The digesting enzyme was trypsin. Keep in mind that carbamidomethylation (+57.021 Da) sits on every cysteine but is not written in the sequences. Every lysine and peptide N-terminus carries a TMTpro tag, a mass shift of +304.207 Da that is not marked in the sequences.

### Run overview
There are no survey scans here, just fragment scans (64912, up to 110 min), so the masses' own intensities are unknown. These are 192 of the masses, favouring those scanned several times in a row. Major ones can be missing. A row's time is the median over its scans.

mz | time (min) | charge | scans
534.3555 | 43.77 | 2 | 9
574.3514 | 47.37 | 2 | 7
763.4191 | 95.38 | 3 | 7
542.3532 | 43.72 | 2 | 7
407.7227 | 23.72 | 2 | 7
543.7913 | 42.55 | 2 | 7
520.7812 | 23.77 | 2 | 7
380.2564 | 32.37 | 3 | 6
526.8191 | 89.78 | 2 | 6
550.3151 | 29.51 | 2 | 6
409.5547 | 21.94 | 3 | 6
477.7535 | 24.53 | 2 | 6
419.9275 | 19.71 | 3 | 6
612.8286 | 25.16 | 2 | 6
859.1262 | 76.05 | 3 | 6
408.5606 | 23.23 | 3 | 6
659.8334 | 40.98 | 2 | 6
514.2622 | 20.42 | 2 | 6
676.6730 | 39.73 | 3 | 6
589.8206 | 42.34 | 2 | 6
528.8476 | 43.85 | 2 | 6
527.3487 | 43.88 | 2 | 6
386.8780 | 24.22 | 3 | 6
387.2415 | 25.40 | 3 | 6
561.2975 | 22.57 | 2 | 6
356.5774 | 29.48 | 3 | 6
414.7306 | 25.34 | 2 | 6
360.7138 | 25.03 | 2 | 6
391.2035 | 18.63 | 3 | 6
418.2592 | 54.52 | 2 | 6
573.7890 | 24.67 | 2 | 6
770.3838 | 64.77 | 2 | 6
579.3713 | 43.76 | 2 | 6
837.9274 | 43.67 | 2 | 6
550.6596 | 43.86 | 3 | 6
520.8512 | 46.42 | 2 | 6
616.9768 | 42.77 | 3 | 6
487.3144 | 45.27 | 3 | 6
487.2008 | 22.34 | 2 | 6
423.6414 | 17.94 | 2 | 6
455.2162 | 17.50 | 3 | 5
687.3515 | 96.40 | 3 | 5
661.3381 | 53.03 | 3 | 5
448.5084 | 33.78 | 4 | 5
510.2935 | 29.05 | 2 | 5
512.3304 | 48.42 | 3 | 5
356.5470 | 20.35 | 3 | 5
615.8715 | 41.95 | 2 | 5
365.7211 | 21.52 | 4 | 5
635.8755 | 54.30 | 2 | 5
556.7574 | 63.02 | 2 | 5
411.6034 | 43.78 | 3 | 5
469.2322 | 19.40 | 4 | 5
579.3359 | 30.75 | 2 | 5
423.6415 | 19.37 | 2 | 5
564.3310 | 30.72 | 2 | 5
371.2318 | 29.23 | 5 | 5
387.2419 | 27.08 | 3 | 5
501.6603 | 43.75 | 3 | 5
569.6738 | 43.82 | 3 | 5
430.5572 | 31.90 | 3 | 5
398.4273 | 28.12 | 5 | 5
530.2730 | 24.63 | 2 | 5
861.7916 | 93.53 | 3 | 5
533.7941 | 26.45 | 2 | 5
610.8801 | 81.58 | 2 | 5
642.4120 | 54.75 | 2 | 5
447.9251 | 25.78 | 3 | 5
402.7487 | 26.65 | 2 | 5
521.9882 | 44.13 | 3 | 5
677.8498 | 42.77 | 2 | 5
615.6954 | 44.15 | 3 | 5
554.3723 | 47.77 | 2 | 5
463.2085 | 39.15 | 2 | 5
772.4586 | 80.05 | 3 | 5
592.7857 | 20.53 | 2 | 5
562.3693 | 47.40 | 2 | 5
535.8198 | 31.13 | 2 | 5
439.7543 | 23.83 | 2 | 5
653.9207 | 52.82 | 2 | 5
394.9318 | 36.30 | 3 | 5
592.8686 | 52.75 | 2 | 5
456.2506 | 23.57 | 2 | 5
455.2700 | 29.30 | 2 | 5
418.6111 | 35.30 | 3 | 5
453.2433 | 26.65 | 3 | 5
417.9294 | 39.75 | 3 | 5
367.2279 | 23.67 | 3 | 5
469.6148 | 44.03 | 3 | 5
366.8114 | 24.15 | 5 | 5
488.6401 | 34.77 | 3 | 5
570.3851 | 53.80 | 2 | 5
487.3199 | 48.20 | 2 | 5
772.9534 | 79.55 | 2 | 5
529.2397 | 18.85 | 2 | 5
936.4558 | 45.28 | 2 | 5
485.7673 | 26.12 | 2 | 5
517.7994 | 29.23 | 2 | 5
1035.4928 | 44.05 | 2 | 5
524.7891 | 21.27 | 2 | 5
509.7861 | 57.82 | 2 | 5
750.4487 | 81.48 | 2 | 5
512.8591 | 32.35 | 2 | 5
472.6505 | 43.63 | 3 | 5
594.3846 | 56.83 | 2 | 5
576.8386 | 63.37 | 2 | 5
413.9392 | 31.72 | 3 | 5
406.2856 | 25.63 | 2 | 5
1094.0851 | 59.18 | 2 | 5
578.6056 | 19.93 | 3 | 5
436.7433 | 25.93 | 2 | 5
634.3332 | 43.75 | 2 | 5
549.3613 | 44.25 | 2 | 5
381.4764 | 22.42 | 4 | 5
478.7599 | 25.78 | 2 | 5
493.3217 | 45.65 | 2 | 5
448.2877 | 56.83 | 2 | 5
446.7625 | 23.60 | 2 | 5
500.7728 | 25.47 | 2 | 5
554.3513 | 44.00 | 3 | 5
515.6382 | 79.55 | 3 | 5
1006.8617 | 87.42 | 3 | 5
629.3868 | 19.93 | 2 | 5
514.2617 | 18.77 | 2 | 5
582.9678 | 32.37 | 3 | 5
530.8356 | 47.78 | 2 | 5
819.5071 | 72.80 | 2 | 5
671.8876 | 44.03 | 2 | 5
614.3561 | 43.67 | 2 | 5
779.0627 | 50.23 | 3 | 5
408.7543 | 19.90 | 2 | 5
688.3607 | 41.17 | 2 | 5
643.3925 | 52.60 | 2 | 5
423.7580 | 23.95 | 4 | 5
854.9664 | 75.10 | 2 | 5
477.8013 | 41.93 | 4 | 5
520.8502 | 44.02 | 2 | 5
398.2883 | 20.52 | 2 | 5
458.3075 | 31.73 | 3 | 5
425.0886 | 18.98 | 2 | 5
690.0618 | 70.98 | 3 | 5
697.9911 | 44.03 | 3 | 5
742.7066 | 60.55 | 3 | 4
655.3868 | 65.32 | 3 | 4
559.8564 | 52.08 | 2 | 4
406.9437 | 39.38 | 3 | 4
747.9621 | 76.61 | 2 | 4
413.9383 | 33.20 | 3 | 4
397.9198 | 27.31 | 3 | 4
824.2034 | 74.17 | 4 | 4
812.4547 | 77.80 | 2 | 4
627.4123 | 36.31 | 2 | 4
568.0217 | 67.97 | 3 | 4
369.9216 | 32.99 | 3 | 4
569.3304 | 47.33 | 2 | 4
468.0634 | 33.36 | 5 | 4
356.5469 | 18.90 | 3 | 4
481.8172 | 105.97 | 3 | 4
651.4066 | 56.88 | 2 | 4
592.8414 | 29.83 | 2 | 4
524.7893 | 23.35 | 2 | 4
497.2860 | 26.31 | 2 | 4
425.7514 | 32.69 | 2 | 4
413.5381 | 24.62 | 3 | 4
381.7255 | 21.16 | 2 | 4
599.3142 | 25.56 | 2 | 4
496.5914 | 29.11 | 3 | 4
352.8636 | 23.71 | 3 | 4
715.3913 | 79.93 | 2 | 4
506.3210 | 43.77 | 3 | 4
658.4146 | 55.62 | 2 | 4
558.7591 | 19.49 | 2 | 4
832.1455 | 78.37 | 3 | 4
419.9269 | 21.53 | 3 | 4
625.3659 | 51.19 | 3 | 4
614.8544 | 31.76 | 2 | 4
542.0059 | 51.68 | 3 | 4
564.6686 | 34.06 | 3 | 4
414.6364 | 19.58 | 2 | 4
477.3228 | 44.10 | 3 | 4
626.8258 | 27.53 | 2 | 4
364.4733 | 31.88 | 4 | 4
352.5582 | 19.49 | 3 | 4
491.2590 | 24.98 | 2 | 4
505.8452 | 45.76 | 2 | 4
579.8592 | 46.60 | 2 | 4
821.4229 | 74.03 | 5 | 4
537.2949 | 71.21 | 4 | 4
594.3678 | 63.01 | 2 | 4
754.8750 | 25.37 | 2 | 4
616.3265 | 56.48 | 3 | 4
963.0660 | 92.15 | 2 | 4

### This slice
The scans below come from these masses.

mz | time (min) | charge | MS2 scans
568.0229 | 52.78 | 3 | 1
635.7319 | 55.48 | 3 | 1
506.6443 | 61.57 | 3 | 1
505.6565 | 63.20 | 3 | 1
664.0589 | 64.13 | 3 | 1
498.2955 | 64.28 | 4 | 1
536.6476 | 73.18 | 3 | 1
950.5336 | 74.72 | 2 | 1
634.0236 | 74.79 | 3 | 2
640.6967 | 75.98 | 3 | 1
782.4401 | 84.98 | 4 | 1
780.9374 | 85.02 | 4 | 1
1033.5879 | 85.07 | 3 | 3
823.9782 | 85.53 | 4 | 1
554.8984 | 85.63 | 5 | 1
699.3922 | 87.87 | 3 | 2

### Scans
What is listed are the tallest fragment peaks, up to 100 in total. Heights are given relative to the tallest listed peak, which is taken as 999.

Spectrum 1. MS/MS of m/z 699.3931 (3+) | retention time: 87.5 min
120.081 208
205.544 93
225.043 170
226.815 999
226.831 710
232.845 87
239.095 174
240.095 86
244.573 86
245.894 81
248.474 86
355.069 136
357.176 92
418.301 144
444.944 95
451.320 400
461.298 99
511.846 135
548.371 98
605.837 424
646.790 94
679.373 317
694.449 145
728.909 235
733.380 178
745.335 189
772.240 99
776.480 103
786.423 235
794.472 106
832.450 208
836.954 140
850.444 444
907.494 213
Best candidate: no reliable match

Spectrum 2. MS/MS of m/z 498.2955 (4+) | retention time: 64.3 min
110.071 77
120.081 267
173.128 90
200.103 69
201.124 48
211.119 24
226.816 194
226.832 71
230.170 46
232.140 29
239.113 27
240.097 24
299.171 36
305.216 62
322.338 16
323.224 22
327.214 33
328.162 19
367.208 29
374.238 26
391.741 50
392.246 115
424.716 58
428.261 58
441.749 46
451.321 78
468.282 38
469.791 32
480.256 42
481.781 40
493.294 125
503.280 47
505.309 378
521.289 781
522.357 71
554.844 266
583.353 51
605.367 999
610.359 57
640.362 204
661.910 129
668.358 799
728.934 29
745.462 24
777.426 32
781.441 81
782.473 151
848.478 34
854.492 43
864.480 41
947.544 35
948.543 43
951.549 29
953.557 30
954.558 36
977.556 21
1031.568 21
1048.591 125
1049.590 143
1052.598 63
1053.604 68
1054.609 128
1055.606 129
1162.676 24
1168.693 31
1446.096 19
Best candidate: SEFITVARPYAK
Estimated probability: 0.99
Alternative assignments: none
Explained peaks: 605.367 is y8 2+, 668.358 is b3, 521.289 is b2, 505.309 is y6 2+, 120.081 is immonium F, 554.844 is y7 2+, 640.362 is a3, 782.473 is y4, 661.910 is y9 2+, 493.294 is a2, 392.246 is b1, 173.128 is internal TV-CO, 781.441 is b4, 451.321 is y1, 522.357 is y2, 1053.604 is b7 iso1, 1052.598 is b7, 305.216 is cleaved tag, 428.261 is internal TVAR, 391.741 is y4 2+, 201.124 is internal TV, 503.280 is b2-H2O, 864.480 is b5-H2O, 327.214 is internal VAR, 469.791 is y5 2+

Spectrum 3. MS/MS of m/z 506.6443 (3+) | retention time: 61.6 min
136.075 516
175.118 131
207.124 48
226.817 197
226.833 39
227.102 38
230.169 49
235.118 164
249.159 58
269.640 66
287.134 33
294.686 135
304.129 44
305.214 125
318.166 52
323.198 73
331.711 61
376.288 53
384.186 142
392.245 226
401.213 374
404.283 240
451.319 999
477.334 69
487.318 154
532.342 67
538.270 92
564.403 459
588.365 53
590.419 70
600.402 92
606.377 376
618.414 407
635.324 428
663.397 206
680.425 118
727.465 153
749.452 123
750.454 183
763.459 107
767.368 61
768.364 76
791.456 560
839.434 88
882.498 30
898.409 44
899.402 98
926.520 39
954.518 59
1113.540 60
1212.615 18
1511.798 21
Best candidate: SLTGQYLK
Estimated probability: 0.99
Alternative assignments: none
Explained peaks: 451.319 is y1, 791.456 is b5, 136.075 is immonium Y, 564.403 is y2, 606.377 is b3, 392.245 is b1, 663.397 is b4, 487.318 is b2-H2O, 727.465 is y3, 305.214 is cleaved tag, 763.459 is a5, 477.334 is a2, 954.518 is b6, 588.365 is b3-H2O, 926.520 is a6, 287.134 is internal TGQ
Apparently also in the isolation window: VTIMMPHPER, 3+, precursor 505.61. Ions: 175.118 is y1, 401.213 is y3, 538.270 is y4, 618.414 is b3, 635.324 is y5, 749.452 is b4

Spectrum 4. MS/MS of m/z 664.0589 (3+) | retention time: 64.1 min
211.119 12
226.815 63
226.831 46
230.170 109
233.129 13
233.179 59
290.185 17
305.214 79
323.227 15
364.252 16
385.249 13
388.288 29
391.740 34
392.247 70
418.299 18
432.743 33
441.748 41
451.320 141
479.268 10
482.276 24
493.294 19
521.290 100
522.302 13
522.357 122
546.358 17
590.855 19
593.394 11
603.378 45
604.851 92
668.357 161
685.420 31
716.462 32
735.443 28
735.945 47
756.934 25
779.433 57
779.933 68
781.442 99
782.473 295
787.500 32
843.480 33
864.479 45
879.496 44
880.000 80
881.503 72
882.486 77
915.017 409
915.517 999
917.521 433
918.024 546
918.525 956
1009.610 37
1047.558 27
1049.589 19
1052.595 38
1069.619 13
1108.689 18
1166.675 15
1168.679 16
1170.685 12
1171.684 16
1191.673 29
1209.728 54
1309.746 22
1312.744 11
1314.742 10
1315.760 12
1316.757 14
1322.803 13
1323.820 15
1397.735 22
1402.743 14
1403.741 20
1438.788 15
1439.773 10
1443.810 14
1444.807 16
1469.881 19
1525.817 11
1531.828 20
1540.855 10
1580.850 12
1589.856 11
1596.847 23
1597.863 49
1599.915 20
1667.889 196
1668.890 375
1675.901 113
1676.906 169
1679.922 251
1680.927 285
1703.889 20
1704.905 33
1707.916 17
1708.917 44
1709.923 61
The same neutral mass as scan 2, in a different charge state and at about the same time. Shared peaks include that scan's b2, b3, b4, b7, y1, y2, y4 and y4 2+.
Best candidate: SEFITVARPYAK
Estimated probability: 0.99
Alternative assignments: none
Explained peaks: 782.473 is y4, 668.357 is b3, 451.320 is y1, 522.357 is y2, 521.290 is b2, 781.442 is b4, 604.851 is b8 2+, 305.214 is cleaved tag, 882.486 is b5, 392.247 is b1, 1209.728 is y8, 735.945 is y10 2+ iso1, 864.479 is b5-H2O, 1052.595 is b7, 1009.610 is y6, 391.740 is y4 2+, 685.420 is y3, 1191.673 is b8-NH3, 735.443 is y10 2+, 1469.881 is y10, 493.294 is a2, 1108.689 is y7, 364.252 is a1, 1322.803 is y9

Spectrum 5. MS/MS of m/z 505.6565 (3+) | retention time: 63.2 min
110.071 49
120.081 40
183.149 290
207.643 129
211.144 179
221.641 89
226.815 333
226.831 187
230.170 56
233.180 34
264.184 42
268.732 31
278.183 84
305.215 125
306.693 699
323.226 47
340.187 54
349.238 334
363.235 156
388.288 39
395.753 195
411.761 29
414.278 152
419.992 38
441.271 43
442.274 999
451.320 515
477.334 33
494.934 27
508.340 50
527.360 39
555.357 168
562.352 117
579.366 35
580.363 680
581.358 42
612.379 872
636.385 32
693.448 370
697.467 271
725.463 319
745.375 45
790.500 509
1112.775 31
Best candidate: HIGIPLEK
Estimated probability: 0.99
Alternative assignments: none
Explained peaks: 442.274 is b1, 612.379 is b3, 306.693 is b3 2+, 580.363 is y2, 451.320 is y1, 790.500 is y4, 693.448 is y3, 725.463 is b4, 183.149 is internal IP-CO, 697.467 is a4, 395.753 is y4 2+, 211.144 is internal IP, 555.357 is b2, 363.235 is b4 2+, 414.278 is a1, 305.215 is cleaved tag, 562.352 is y2-H2O, 221.641 is b1 2+, 278.183 is b2 2+, 340.187 is internal PLE, 110.071 is immonium H, 527.360 is a2, 411.761 is b5 2+

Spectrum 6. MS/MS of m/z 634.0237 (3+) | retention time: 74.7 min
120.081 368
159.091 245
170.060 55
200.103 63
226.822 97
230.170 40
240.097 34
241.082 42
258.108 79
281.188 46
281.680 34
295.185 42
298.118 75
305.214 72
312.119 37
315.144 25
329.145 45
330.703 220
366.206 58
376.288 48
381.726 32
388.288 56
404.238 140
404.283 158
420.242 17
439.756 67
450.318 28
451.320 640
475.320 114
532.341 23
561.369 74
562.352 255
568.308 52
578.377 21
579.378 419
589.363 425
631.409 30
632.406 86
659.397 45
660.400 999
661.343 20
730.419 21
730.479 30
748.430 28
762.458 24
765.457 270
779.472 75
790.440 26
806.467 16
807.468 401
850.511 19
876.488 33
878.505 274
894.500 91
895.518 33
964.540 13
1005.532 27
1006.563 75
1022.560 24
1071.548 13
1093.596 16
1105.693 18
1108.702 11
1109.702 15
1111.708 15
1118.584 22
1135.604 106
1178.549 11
Best candidate: VANAFAQEWQK
Estimated probability: 0.99
Alternative assignments: none
Explained peaks: 660.400 is b4, 451.320 is y1, 589.363 is b3, 579.378 is y2, 807.468 is b5, 120.081 is immonium F, 878.505 is b6, 765.457 is y3, 562.352 is y2-NH3, 159.091 is immonium W, 404.283 is b1, 475.320 is b2, 1135.604 is b8, 894.500 is y4, 632.406 is a4, 258.108 is internal QE, 1006.563 is b7, 779.472 is a5, 561.369 is a3, 305.214 is cleaved tag, 200.103 is internal AQ, 376.288 is a1, 329.145 is internal AQE, 281.680 is y2-NH3 2+, 240.097 is internal QE-H2O, 876.488 is y4-H2O, 748.430 is y3-NH3, 1005.532 is y5-NH3, 790.440 is b5-NH3, 315.144 is internal WQ, 1022.560 is y5, 1118.584 is b8-NH3, 850.511 is a6, 1093.596 is y6

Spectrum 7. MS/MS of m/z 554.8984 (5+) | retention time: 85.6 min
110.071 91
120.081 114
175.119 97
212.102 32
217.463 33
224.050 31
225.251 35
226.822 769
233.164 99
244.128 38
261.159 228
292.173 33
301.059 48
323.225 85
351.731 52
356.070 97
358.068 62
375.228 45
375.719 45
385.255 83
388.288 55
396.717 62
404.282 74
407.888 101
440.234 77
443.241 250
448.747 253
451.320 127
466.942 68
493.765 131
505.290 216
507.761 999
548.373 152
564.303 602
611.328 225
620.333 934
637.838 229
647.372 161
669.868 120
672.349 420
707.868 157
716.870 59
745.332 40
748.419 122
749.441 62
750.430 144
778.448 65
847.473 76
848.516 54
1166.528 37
Best candidate: VQDTHELFSAVETLSHMRPLR
Estimated probability: 0.99
Alternative assignments: none
Explained peaks: 507.761 is b6 2+, 620.333 is y10 2+, 564.303 is b7 2+, 672.349 is b9-H2O 2+, 448.747 is y7 2+, 443.241 is b5 2+, 637.838 is b8 2+, 261.159 is internal LF, 611.328 is y10-H2O 2+, 505.290 is y8 2+, 647.372 is b3, 707.868 is b10-H2O 2+, 748.419 is b4, 669.868 is y11 2+, 120.081 is immonium F, 233.164 is internal LF-CO, 175.119 is y1, 110.071 is immonium H, 385.255 is y3, 440.234 is y7-NH3 2+, 404.282 is b1, 396.717 is y6-NH3 2+, 716.870 is b10 2+

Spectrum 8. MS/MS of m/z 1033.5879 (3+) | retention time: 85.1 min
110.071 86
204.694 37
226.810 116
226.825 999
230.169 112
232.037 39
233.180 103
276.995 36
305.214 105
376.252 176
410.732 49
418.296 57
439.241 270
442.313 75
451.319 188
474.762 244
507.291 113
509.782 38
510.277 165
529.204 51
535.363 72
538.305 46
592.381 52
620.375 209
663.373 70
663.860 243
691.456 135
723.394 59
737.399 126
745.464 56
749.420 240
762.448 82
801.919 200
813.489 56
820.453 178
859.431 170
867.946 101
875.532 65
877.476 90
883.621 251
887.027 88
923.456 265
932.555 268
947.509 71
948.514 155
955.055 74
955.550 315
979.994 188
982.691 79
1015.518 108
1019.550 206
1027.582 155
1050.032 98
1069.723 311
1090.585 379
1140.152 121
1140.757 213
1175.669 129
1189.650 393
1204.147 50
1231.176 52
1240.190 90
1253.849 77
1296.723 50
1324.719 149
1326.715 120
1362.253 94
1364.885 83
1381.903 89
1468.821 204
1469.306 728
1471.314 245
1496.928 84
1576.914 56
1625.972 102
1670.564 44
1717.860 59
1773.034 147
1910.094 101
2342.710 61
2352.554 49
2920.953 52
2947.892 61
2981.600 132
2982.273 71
Best candidate: AMIEAGAAAVHFEDQLASVKK
Estimated probability: 0.99
Alternative assignments: none
Explained peaks: 1189.650 is b10, 1090.585 is b9, 955.550 is y11 2+, 1069.723 is y4, 923.456 is b15 2+, 883.621 is y2, 663.860 is b11 2+, 749.420 is b4, 1140.757 is y5, 620.375 is b3, 1019.550 is b8, 801.919 is b13 2+, 451.319 is y1, 979.994 is b16 2+, 820.453 is b5, 376.252 is b1, 859.431 is b14 2+, 948.514 is b7, 1027.582 is precursor-H2O 3+, 1324.719 is b20 2+, 1773.034 is y10, 691.456 is y7 2+, 1175.669 is y17 2+, 737.399 is b12 2+, 1140.152 is y16 2+, 1326.715 is b11, 507.291 is b2, 1015.518 is b17 2+, 305.214 is cleaved tag, 1625.972 is y9, 1910.094 is y11, 1050.032 is b18-H2O 2+, 1362.253 is y20 2+, 1240.190 is y18 2+, 877.476 is b6, 1381.903 is y7, 887.027 is y10 2+, 110.071 is immonium H, 1496.928 is y8, 1364.885 is y7-NH3, 982.691 is y3, 1253.849 is y6, 442.313 is y2 2+, 535.363 is y4 2+, 1717.860 is b14, 813.489 is y9 2+, 592.381 is a3, 1231.176 is y18-H2O 2+, 529.204 is internal HFED, 1296.723 is y19 2+

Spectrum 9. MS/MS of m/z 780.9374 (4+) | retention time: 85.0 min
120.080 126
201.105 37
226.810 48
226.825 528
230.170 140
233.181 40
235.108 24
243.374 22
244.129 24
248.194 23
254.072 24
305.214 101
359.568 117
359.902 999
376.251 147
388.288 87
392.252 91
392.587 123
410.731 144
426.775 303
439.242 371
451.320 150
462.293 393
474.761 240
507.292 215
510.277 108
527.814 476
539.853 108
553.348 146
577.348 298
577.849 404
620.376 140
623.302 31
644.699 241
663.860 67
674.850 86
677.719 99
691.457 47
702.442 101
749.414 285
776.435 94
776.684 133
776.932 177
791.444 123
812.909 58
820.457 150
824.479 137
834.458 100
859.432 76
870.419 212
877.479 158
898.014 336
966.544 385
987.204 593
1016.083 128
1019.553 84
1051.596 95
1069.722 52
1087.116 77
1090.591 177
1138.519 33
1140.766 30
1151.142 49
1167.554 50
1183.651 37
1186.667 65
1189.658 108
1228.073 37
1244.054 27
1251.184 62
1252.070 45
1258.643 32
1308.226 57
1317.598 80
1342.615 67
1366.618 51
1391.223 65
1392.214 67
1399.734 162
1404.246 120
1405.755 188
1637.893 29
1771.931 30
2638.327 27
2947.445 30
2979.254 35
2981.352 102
Relative to scan 8, the neutral mass is about 21.98 Da heavier. Shared peaks include that scan's b8, b9, b10, b11 2+, y1, y4, y5 and y7 2+. Moved by the same mass, divided by the ion's charge: scan 8's b13 2+ to 812.909, b14 2+ to 870.419, y9 2+ to 824.479, y10 2+ to 898.014, y11 2+ to 966.544.
Best candidate: AMIEAGAAAVHFEDQLASVKK with a sodium ion in place of a proton (+21.982 Da); the site is not settled
Estimated probability: 0.90
Alternative assignments: none
Explained peaks: 966.544 is y11 2+, 898.014 is y10 2+, 749.414 is b4, 644.699 is y11 3+, 507.292 is b2, 870.419 is b14 2+, 1090.591 is b9, 776.932 is precursor-NH3 4+ iso1, 877.479 is b6, 451.320 is y1, 820.457 is b5, 376.251 is b1, 620.376 is b3, 824.479 is y9 2+, 776.684 is precursor-NH3 4+, 1016.083 is y12 2+, 120.080 is immonium F, 791.444 is y17 3+, 1189.658 is b10, 305.214 is cleaved tag, 834.458 is y18 3+, 677.719 is y12 3+, 1051.596 is y13 2+, 776.435 is precursor-H2O 4+, 1019.553 is b8, 1087.116 is y14 2+, 663.860 is b11 2+, 1186.667 is y17 2+, 1251.184 is y18 2+, 812.909 is b13 2+, 1069.722 is y4, 1151.142 is y16 2+, 691.457 is y7 2+, 1140.766 is y5

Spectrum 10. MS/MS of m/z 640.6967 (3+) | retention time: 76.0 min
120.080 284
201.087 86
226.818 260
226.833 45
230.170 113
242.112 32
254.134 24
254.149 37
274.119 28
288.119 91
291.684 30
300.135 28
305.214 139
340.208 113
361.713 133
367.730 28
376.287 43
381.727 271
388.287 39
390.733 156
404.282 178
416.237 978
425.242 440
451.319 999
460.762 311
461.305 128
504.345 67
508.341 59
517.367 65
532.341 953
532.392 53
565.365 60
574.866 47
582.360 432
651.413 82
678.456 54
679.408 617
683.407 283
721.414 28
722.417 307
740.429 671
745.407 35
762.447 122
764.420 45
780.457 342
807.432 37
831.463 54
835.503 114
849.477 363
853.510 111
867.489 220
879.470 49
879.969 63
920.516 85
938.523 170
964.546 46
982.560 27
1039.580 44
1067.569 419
Best candidate: VGAFTSAELGTMK
Estimated probability: 0.99
Alternative assignments: none
Explained peaks: 451.319 is y1, 532.341 is b3, 740.429 is y4, 679.408 is b4, 582.360 is y2, 1067.569 is b8, 849.477 is b6-H2O, 780.457 is b5, 722.417 is y4-H2O, 120.080 is immonium F, 683.407 is y3, 867.489 is b6, 404.282 is b1, 938.523 is b7, 305.214 is cleaved tag, 361.713 is y4-H2O 2+, 461.305 is b2, 762.447 is b5-H2O, 835.503 is y5-H2O, 853.510 is y5, 288.119 is internal SAE, 201.087 is internal AE, 920.516 is b7-H2O, 651.413 is a4, 504.345 is a3, 964.546 is y6-H2O, 1039.580 is a8, 376.287 is a1, 291.684 is y2 2+, 982.560 is y6

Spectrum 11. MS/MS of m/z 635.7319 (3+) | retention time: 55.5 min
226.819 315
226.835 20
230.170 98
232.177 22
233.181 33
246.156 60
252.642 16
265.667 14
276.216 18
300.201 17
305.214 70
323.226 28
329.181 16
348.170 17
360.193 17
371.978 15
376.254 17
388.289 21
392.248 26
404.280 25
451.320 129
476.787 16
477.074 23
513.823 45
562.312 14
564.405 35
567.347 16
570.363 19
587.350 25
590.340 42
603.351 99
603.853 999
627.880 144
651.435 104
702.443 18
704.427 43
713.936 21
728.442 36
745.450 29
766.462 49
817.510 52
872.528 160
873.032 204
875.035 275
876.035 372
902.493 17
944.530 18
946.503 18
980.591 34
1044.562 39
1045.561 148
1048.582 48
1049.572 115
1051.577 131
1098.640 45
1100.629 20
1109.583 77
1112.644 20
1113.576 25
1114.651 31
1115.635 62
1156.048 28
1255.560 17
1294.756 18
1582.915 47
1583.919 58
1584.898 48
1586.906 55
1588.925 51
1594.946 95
Best candidate: STTKLDSIK
Estimated probability: 0.90
Alternative assignments: none
Explained peaks: 627.880 is b6 2+, 451.320 is y1, 651.435 is y3, 305.214 is cleaved tag, 766.462 is y4, 513.823 is b4 2+, 564.405 is y2, 392.248 is b1, 570.363 is b5 2+

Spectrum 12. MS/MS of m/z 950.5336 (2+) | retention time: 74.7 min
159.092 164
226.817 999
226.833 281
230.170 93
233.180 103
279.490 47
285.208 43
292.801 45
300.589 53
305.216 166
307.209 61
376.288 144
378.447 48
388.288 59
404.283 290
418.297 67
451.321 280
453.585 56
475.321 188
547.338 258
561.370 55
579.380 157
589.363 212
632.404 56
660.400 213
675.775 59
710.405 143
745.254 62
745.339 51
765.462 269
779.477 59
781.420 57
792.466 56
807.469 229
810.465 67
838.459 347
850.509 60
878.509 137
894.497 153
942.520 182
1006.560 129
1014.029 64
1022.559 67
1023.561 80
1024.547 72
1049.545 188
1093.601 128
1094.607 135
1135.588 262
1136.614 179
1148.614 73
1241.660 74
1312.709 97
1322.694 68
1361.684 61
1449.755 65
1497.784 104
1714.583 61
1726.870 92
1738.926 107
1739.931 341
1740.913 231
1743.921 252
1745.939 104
Same neutral mass as scan 6, at another charge and at about the same time. The peaks in common include scan 6's b6, b7, y1, y2, y3, y4, y5 and y6.
Best candidate: VANAFAQEWQK
Estimated probability: 0.99
Alternative assignments: none
Explained peaks: 404.283 is b1, 451.321 is y1, 765.462 is y3, 807.469 is b5, 660.400 is b4, 589.363 is b3, 475.321 is b2, 305.216 is cleaved tag, 159.092 is immonium W, 579.380 is y2, 894.497 is y4, 376.288 is a1, 878.509 is b6, 1094.607 is y6 iso1, 1006.560 is b7, 1093.601 is y6, 1023.561 is y5 iso1, 1022.559 is y5, 1449.755 is b10, 850.509 is a6, 779.477 is a5, 632.404 is a4, 561.370 is a3

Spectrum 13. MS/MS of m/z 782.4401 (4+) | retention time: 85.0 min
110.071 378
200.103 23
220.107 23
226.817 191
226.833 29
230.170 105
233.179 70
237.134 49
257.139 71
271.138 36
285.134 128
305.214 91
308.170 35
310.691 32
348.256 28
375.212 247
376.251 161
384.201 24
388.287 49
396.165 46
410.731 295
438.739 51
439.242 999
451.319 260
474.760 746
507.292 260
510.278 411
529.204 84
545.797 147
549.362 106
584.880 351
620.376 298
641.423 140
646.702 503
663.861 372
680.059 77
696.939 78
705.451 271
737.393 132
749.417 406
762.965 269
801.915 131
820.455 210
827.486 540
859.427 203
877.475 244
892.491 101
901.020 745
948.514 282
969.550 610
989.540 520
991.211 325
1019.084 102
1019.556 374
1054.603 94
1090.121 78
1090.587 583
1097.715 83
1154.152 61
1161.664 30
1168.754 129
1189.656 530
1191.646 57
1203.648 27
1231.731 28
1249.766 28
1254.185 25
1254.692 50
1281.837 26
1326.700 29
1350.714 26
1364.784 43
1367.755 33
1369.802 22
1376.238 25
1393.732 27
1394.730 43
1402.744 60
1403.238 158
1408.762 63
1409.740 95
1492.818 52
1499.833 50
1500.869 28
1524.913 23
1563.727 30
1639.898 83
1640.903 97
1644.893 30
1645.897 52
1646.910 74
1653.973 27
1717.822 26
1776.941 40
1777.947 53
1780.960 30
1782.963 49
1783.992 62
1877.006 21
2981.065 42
Compared with scan 8, this peptide measures about 27.99 Da heavier. The peaks in common include that scan's b8, b9, b10, b11 2+, b12 2+, b13 2+, b14 2+ and y1. Moved by the same mass, divided by the ion's charge: scan 8's y4 to 1097.715, y4 2+ to 549.362, y5 to 1168.754, y6 to 1281.837, y7 2+ to 705.451.
Best candidate: AMIEAGAAAVHFEDQLAS[Formyl]VKK
Estimated probability: 0.90
Alternative assignments: none
Explained peaks: 901.020 is y10 2+, 969.550 is y11 2+, 1090.587 is b9, 827.486 is y9 2+, 1189.656 is b10, 646.702 is y11 3+, 749.417 is b4, 110.071 is immonium H, 1019.556 is b8, 663.861 is b11 2+, 584.880 is y5 2+, 620.376 is b3, 948.514 is b7, 705.451 is y7 2+, 762.965 is y8 2+, 507.292 is b2, 451.319 is y1, 877.475 is b6, 820.455 is b5, 859.427 is b14 2+, 376.251 is b1, 641.423 is y6 2+, 737.393 is b12 2+, 801.915 is b13 2+, 1168.754 is y5, 285.134 is internal HF, 549.362 is y4 2+, 1019.084 is y12 2+, 1054.603 is y13 2+, 305.214 is cleaved tag, 529.204 is internal HFED, 1097.715 is y4, 1090.121 is y14 2+, 696.939 is y7-NH3 2+, 257.139 is internal HF-CO, 1783.992 is y10-NH3, 1154.152 is y16 2+, 1254.692 is y18 2+ iso1, 237.134 is internal VH, 271.138 is internal AGAA, 308.170 is internal AVH, 1161.664 is a10, 348.256 is a1, 1653.973 is y9, 1281.837 is y6, 1254.185 is y18 2+, 384.201 is internal VHF, 1524.913 is y8, 200.103 is internal AGA

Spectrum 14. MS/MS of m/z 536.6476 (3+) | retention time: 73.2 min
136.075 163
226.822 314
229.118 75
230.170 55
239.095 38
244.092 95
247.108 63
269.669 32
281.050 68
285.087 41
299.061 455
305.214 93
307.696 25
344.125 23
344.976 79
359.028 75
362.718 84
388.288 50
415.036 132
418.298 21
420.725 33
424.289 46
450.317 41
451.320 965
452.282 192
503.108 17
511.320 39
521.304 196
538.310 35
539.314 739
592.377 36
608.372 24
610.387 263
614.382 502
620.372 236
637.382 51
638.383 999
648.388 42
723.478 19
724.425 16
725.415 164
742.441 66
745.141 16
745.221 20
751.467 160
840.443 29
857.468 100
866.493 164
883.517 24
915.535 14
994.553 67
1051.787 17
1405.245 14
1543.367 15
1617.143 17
Best candidate: FSVIDQYK
Estimated probability: 0.99
Alternative assignments: none
Explained peaks: 638.383 is b3, 451.320 is y1, 539.314 is b2, 614.382 is y2, 610.387 is a3, 620.372 is b3-H2O, 521.304 is b2-H2O, 452.282 is b1, 725.415 is y3-NH3, 866.493 is b5, 136.075 is immonium Y, 751.467 is b4, 857.468 is y4, 244.092 is internal DQ, 305.214 is cleaved tag, 229.118 is internal ID, 994.553 is b6, 742.441 is y3, 424.289 is a1, 511.320 is a2, 420.725 is y4-NH3 2+, 840.443 is y4-NH3, 307.696 is y2 2+

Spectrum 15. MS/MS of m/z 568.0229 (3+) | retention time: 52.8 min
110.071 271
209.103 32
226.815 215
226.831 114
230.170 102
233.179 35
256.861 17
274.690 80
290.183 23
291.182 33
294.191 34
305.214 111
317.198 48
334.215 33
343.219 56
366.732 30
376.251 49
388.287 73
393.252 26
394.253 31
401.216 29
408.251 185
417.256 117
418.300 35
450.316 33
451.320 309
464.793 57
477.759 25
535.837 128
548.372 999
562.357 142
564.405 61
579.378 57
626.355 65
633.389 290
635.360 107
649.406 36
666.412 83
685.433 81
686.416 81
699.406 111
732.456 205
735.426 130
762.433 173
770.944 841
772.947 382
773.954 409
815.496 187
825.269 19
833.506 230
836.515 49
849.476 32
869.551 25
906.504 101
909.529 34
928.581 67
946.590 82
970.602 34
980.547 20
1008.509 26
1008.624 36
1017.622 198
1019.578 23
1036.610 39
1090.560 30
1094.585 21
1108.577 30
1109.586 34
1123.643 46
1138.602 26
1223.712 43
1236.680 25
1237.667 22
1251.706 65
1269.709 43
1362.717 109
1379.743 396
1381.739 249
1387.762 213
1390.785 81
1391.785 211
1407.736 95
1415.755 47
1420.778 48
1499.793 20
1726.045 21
Best candidate: TGVAVTIAHPK
Estimated probability: 0.99
Alternative assignments: none
Explained peaks: 548.372 is y2, 451.320 is y1, 633.389 is b4, 110.071 is immonium H, 833.506 is b6, 732.456 is b5, 1017.622 is b8, 815.496 is b6-H2O, 562.357 is b3, 305.214 is cleaved tag, 946.590 is b7, 685.433 is y3, 274.690 is y2 2+, 928.581 is b7-H2O, 343.219 is y3 2+, 970.602 is y6, 869.551 is y5

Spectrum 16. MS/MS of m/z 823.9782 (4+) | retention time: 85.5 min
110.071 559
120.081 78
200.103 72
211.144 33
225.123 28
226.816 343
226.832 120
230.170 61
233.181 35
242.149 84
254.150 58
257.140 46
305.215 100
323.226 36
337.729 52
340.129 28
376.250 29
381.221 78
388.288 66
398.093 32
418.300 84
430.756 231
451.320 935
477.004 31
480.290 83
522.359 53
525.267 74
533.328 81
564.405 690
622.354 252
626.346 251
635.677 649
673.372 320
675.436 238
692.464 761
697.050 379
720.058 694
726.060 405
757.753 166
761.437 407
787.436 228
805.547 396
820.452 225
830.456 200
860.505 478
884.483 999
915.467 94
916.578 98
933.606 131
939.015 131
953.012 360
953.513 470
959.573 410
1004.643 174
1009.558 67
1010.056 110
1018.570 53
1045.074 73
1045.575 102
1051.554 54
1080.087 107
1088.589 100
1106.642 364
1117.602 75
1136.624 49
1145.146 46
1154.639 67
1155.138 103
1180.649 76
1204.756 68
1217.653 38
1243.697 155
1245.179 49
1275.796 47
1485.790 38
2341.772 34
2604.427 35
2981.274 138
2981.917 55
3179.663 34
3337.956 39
Best candidate: IDEVVVFHPLGEQHIASIAQIQLK
Estimated probability: 0.99
Alternative assignments: none
Explained peaks: 884.483 is b13 2+, 451.320 is y1, 692.464 is y3, 564.405 is y2, 635.677 is b14 3+, 110.071 is immonium H, 860.505 is b5, 953.513 is b14 2+ iso1, 959.573 is b6, 761.437 is b4, 726.060 is b17 3+, 805.547 is y4, 697.050 is b16 3+, 1106.642 is b7, 953.012 is b14 2+, 673.372 is b15 3+, 622.354 is b8 2+, 675.436 is y3-NH3, 787.436 is b19 3+, 820.452 is b12 2+, 1004.643 is y6, 1243.697 is b8, 933.606 is y5, 1010.056 is b15 2+ iso1, 1045.575 is b16 2+ iso1, 1088.589 is b17 2+, 305.215 is cleaved tag, 916.578 is y5-NH3, 242.149 is internal QI, 418.300 is b1, 533.328 is b2, 120.081 is immonium F, 1180.649 is b19 2+, 525.267 is internal PLGEQ, 1045.074 is b16 2+, 200.103 is internal AQ, 1204.756 is y8, 1009.558 is b15 2+, 1136.624 is b18-NH3 2+, 1275.796 is y9, 211.144 is internal PL

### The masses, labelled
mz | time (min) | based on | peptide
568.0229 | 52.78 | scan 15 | TGVAVTIAHPK
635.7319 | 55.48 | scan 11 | STTKLDSIK
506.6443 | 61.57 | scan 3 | SLTGQYLK
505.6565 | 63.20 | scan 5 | HIGIPLEK
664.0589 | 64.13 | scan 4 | SEFITVARPYAK
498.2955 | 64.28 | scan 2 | SEFITVARPYAK
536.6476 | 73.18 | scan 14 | FSVIDQYK
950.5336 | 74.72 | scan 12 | VANAFAQEWQK
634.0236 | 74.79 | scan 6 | VANAFAQEWQK
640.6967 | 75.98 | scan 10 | VGAFTSAELGTMK
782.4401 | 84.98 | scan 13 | AMIEAGAAAVHFEDQLAS[Formyl]VKK
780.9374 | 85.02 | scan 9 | AMIEAGAAAVHFEDQLASVKK with a sodium ion in place of a proton (+21.982 Da) (unlocalised)
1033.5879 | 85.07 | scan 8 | AMIEAGAAAVHFEDQLASVKK
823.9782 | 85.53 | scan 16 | IDEVVVFHPLGEQHIASIAQIQLK
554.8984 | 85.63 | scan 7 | VQDTHELFSAVETLSHMRPLR
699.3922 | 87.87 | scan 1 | unlabelled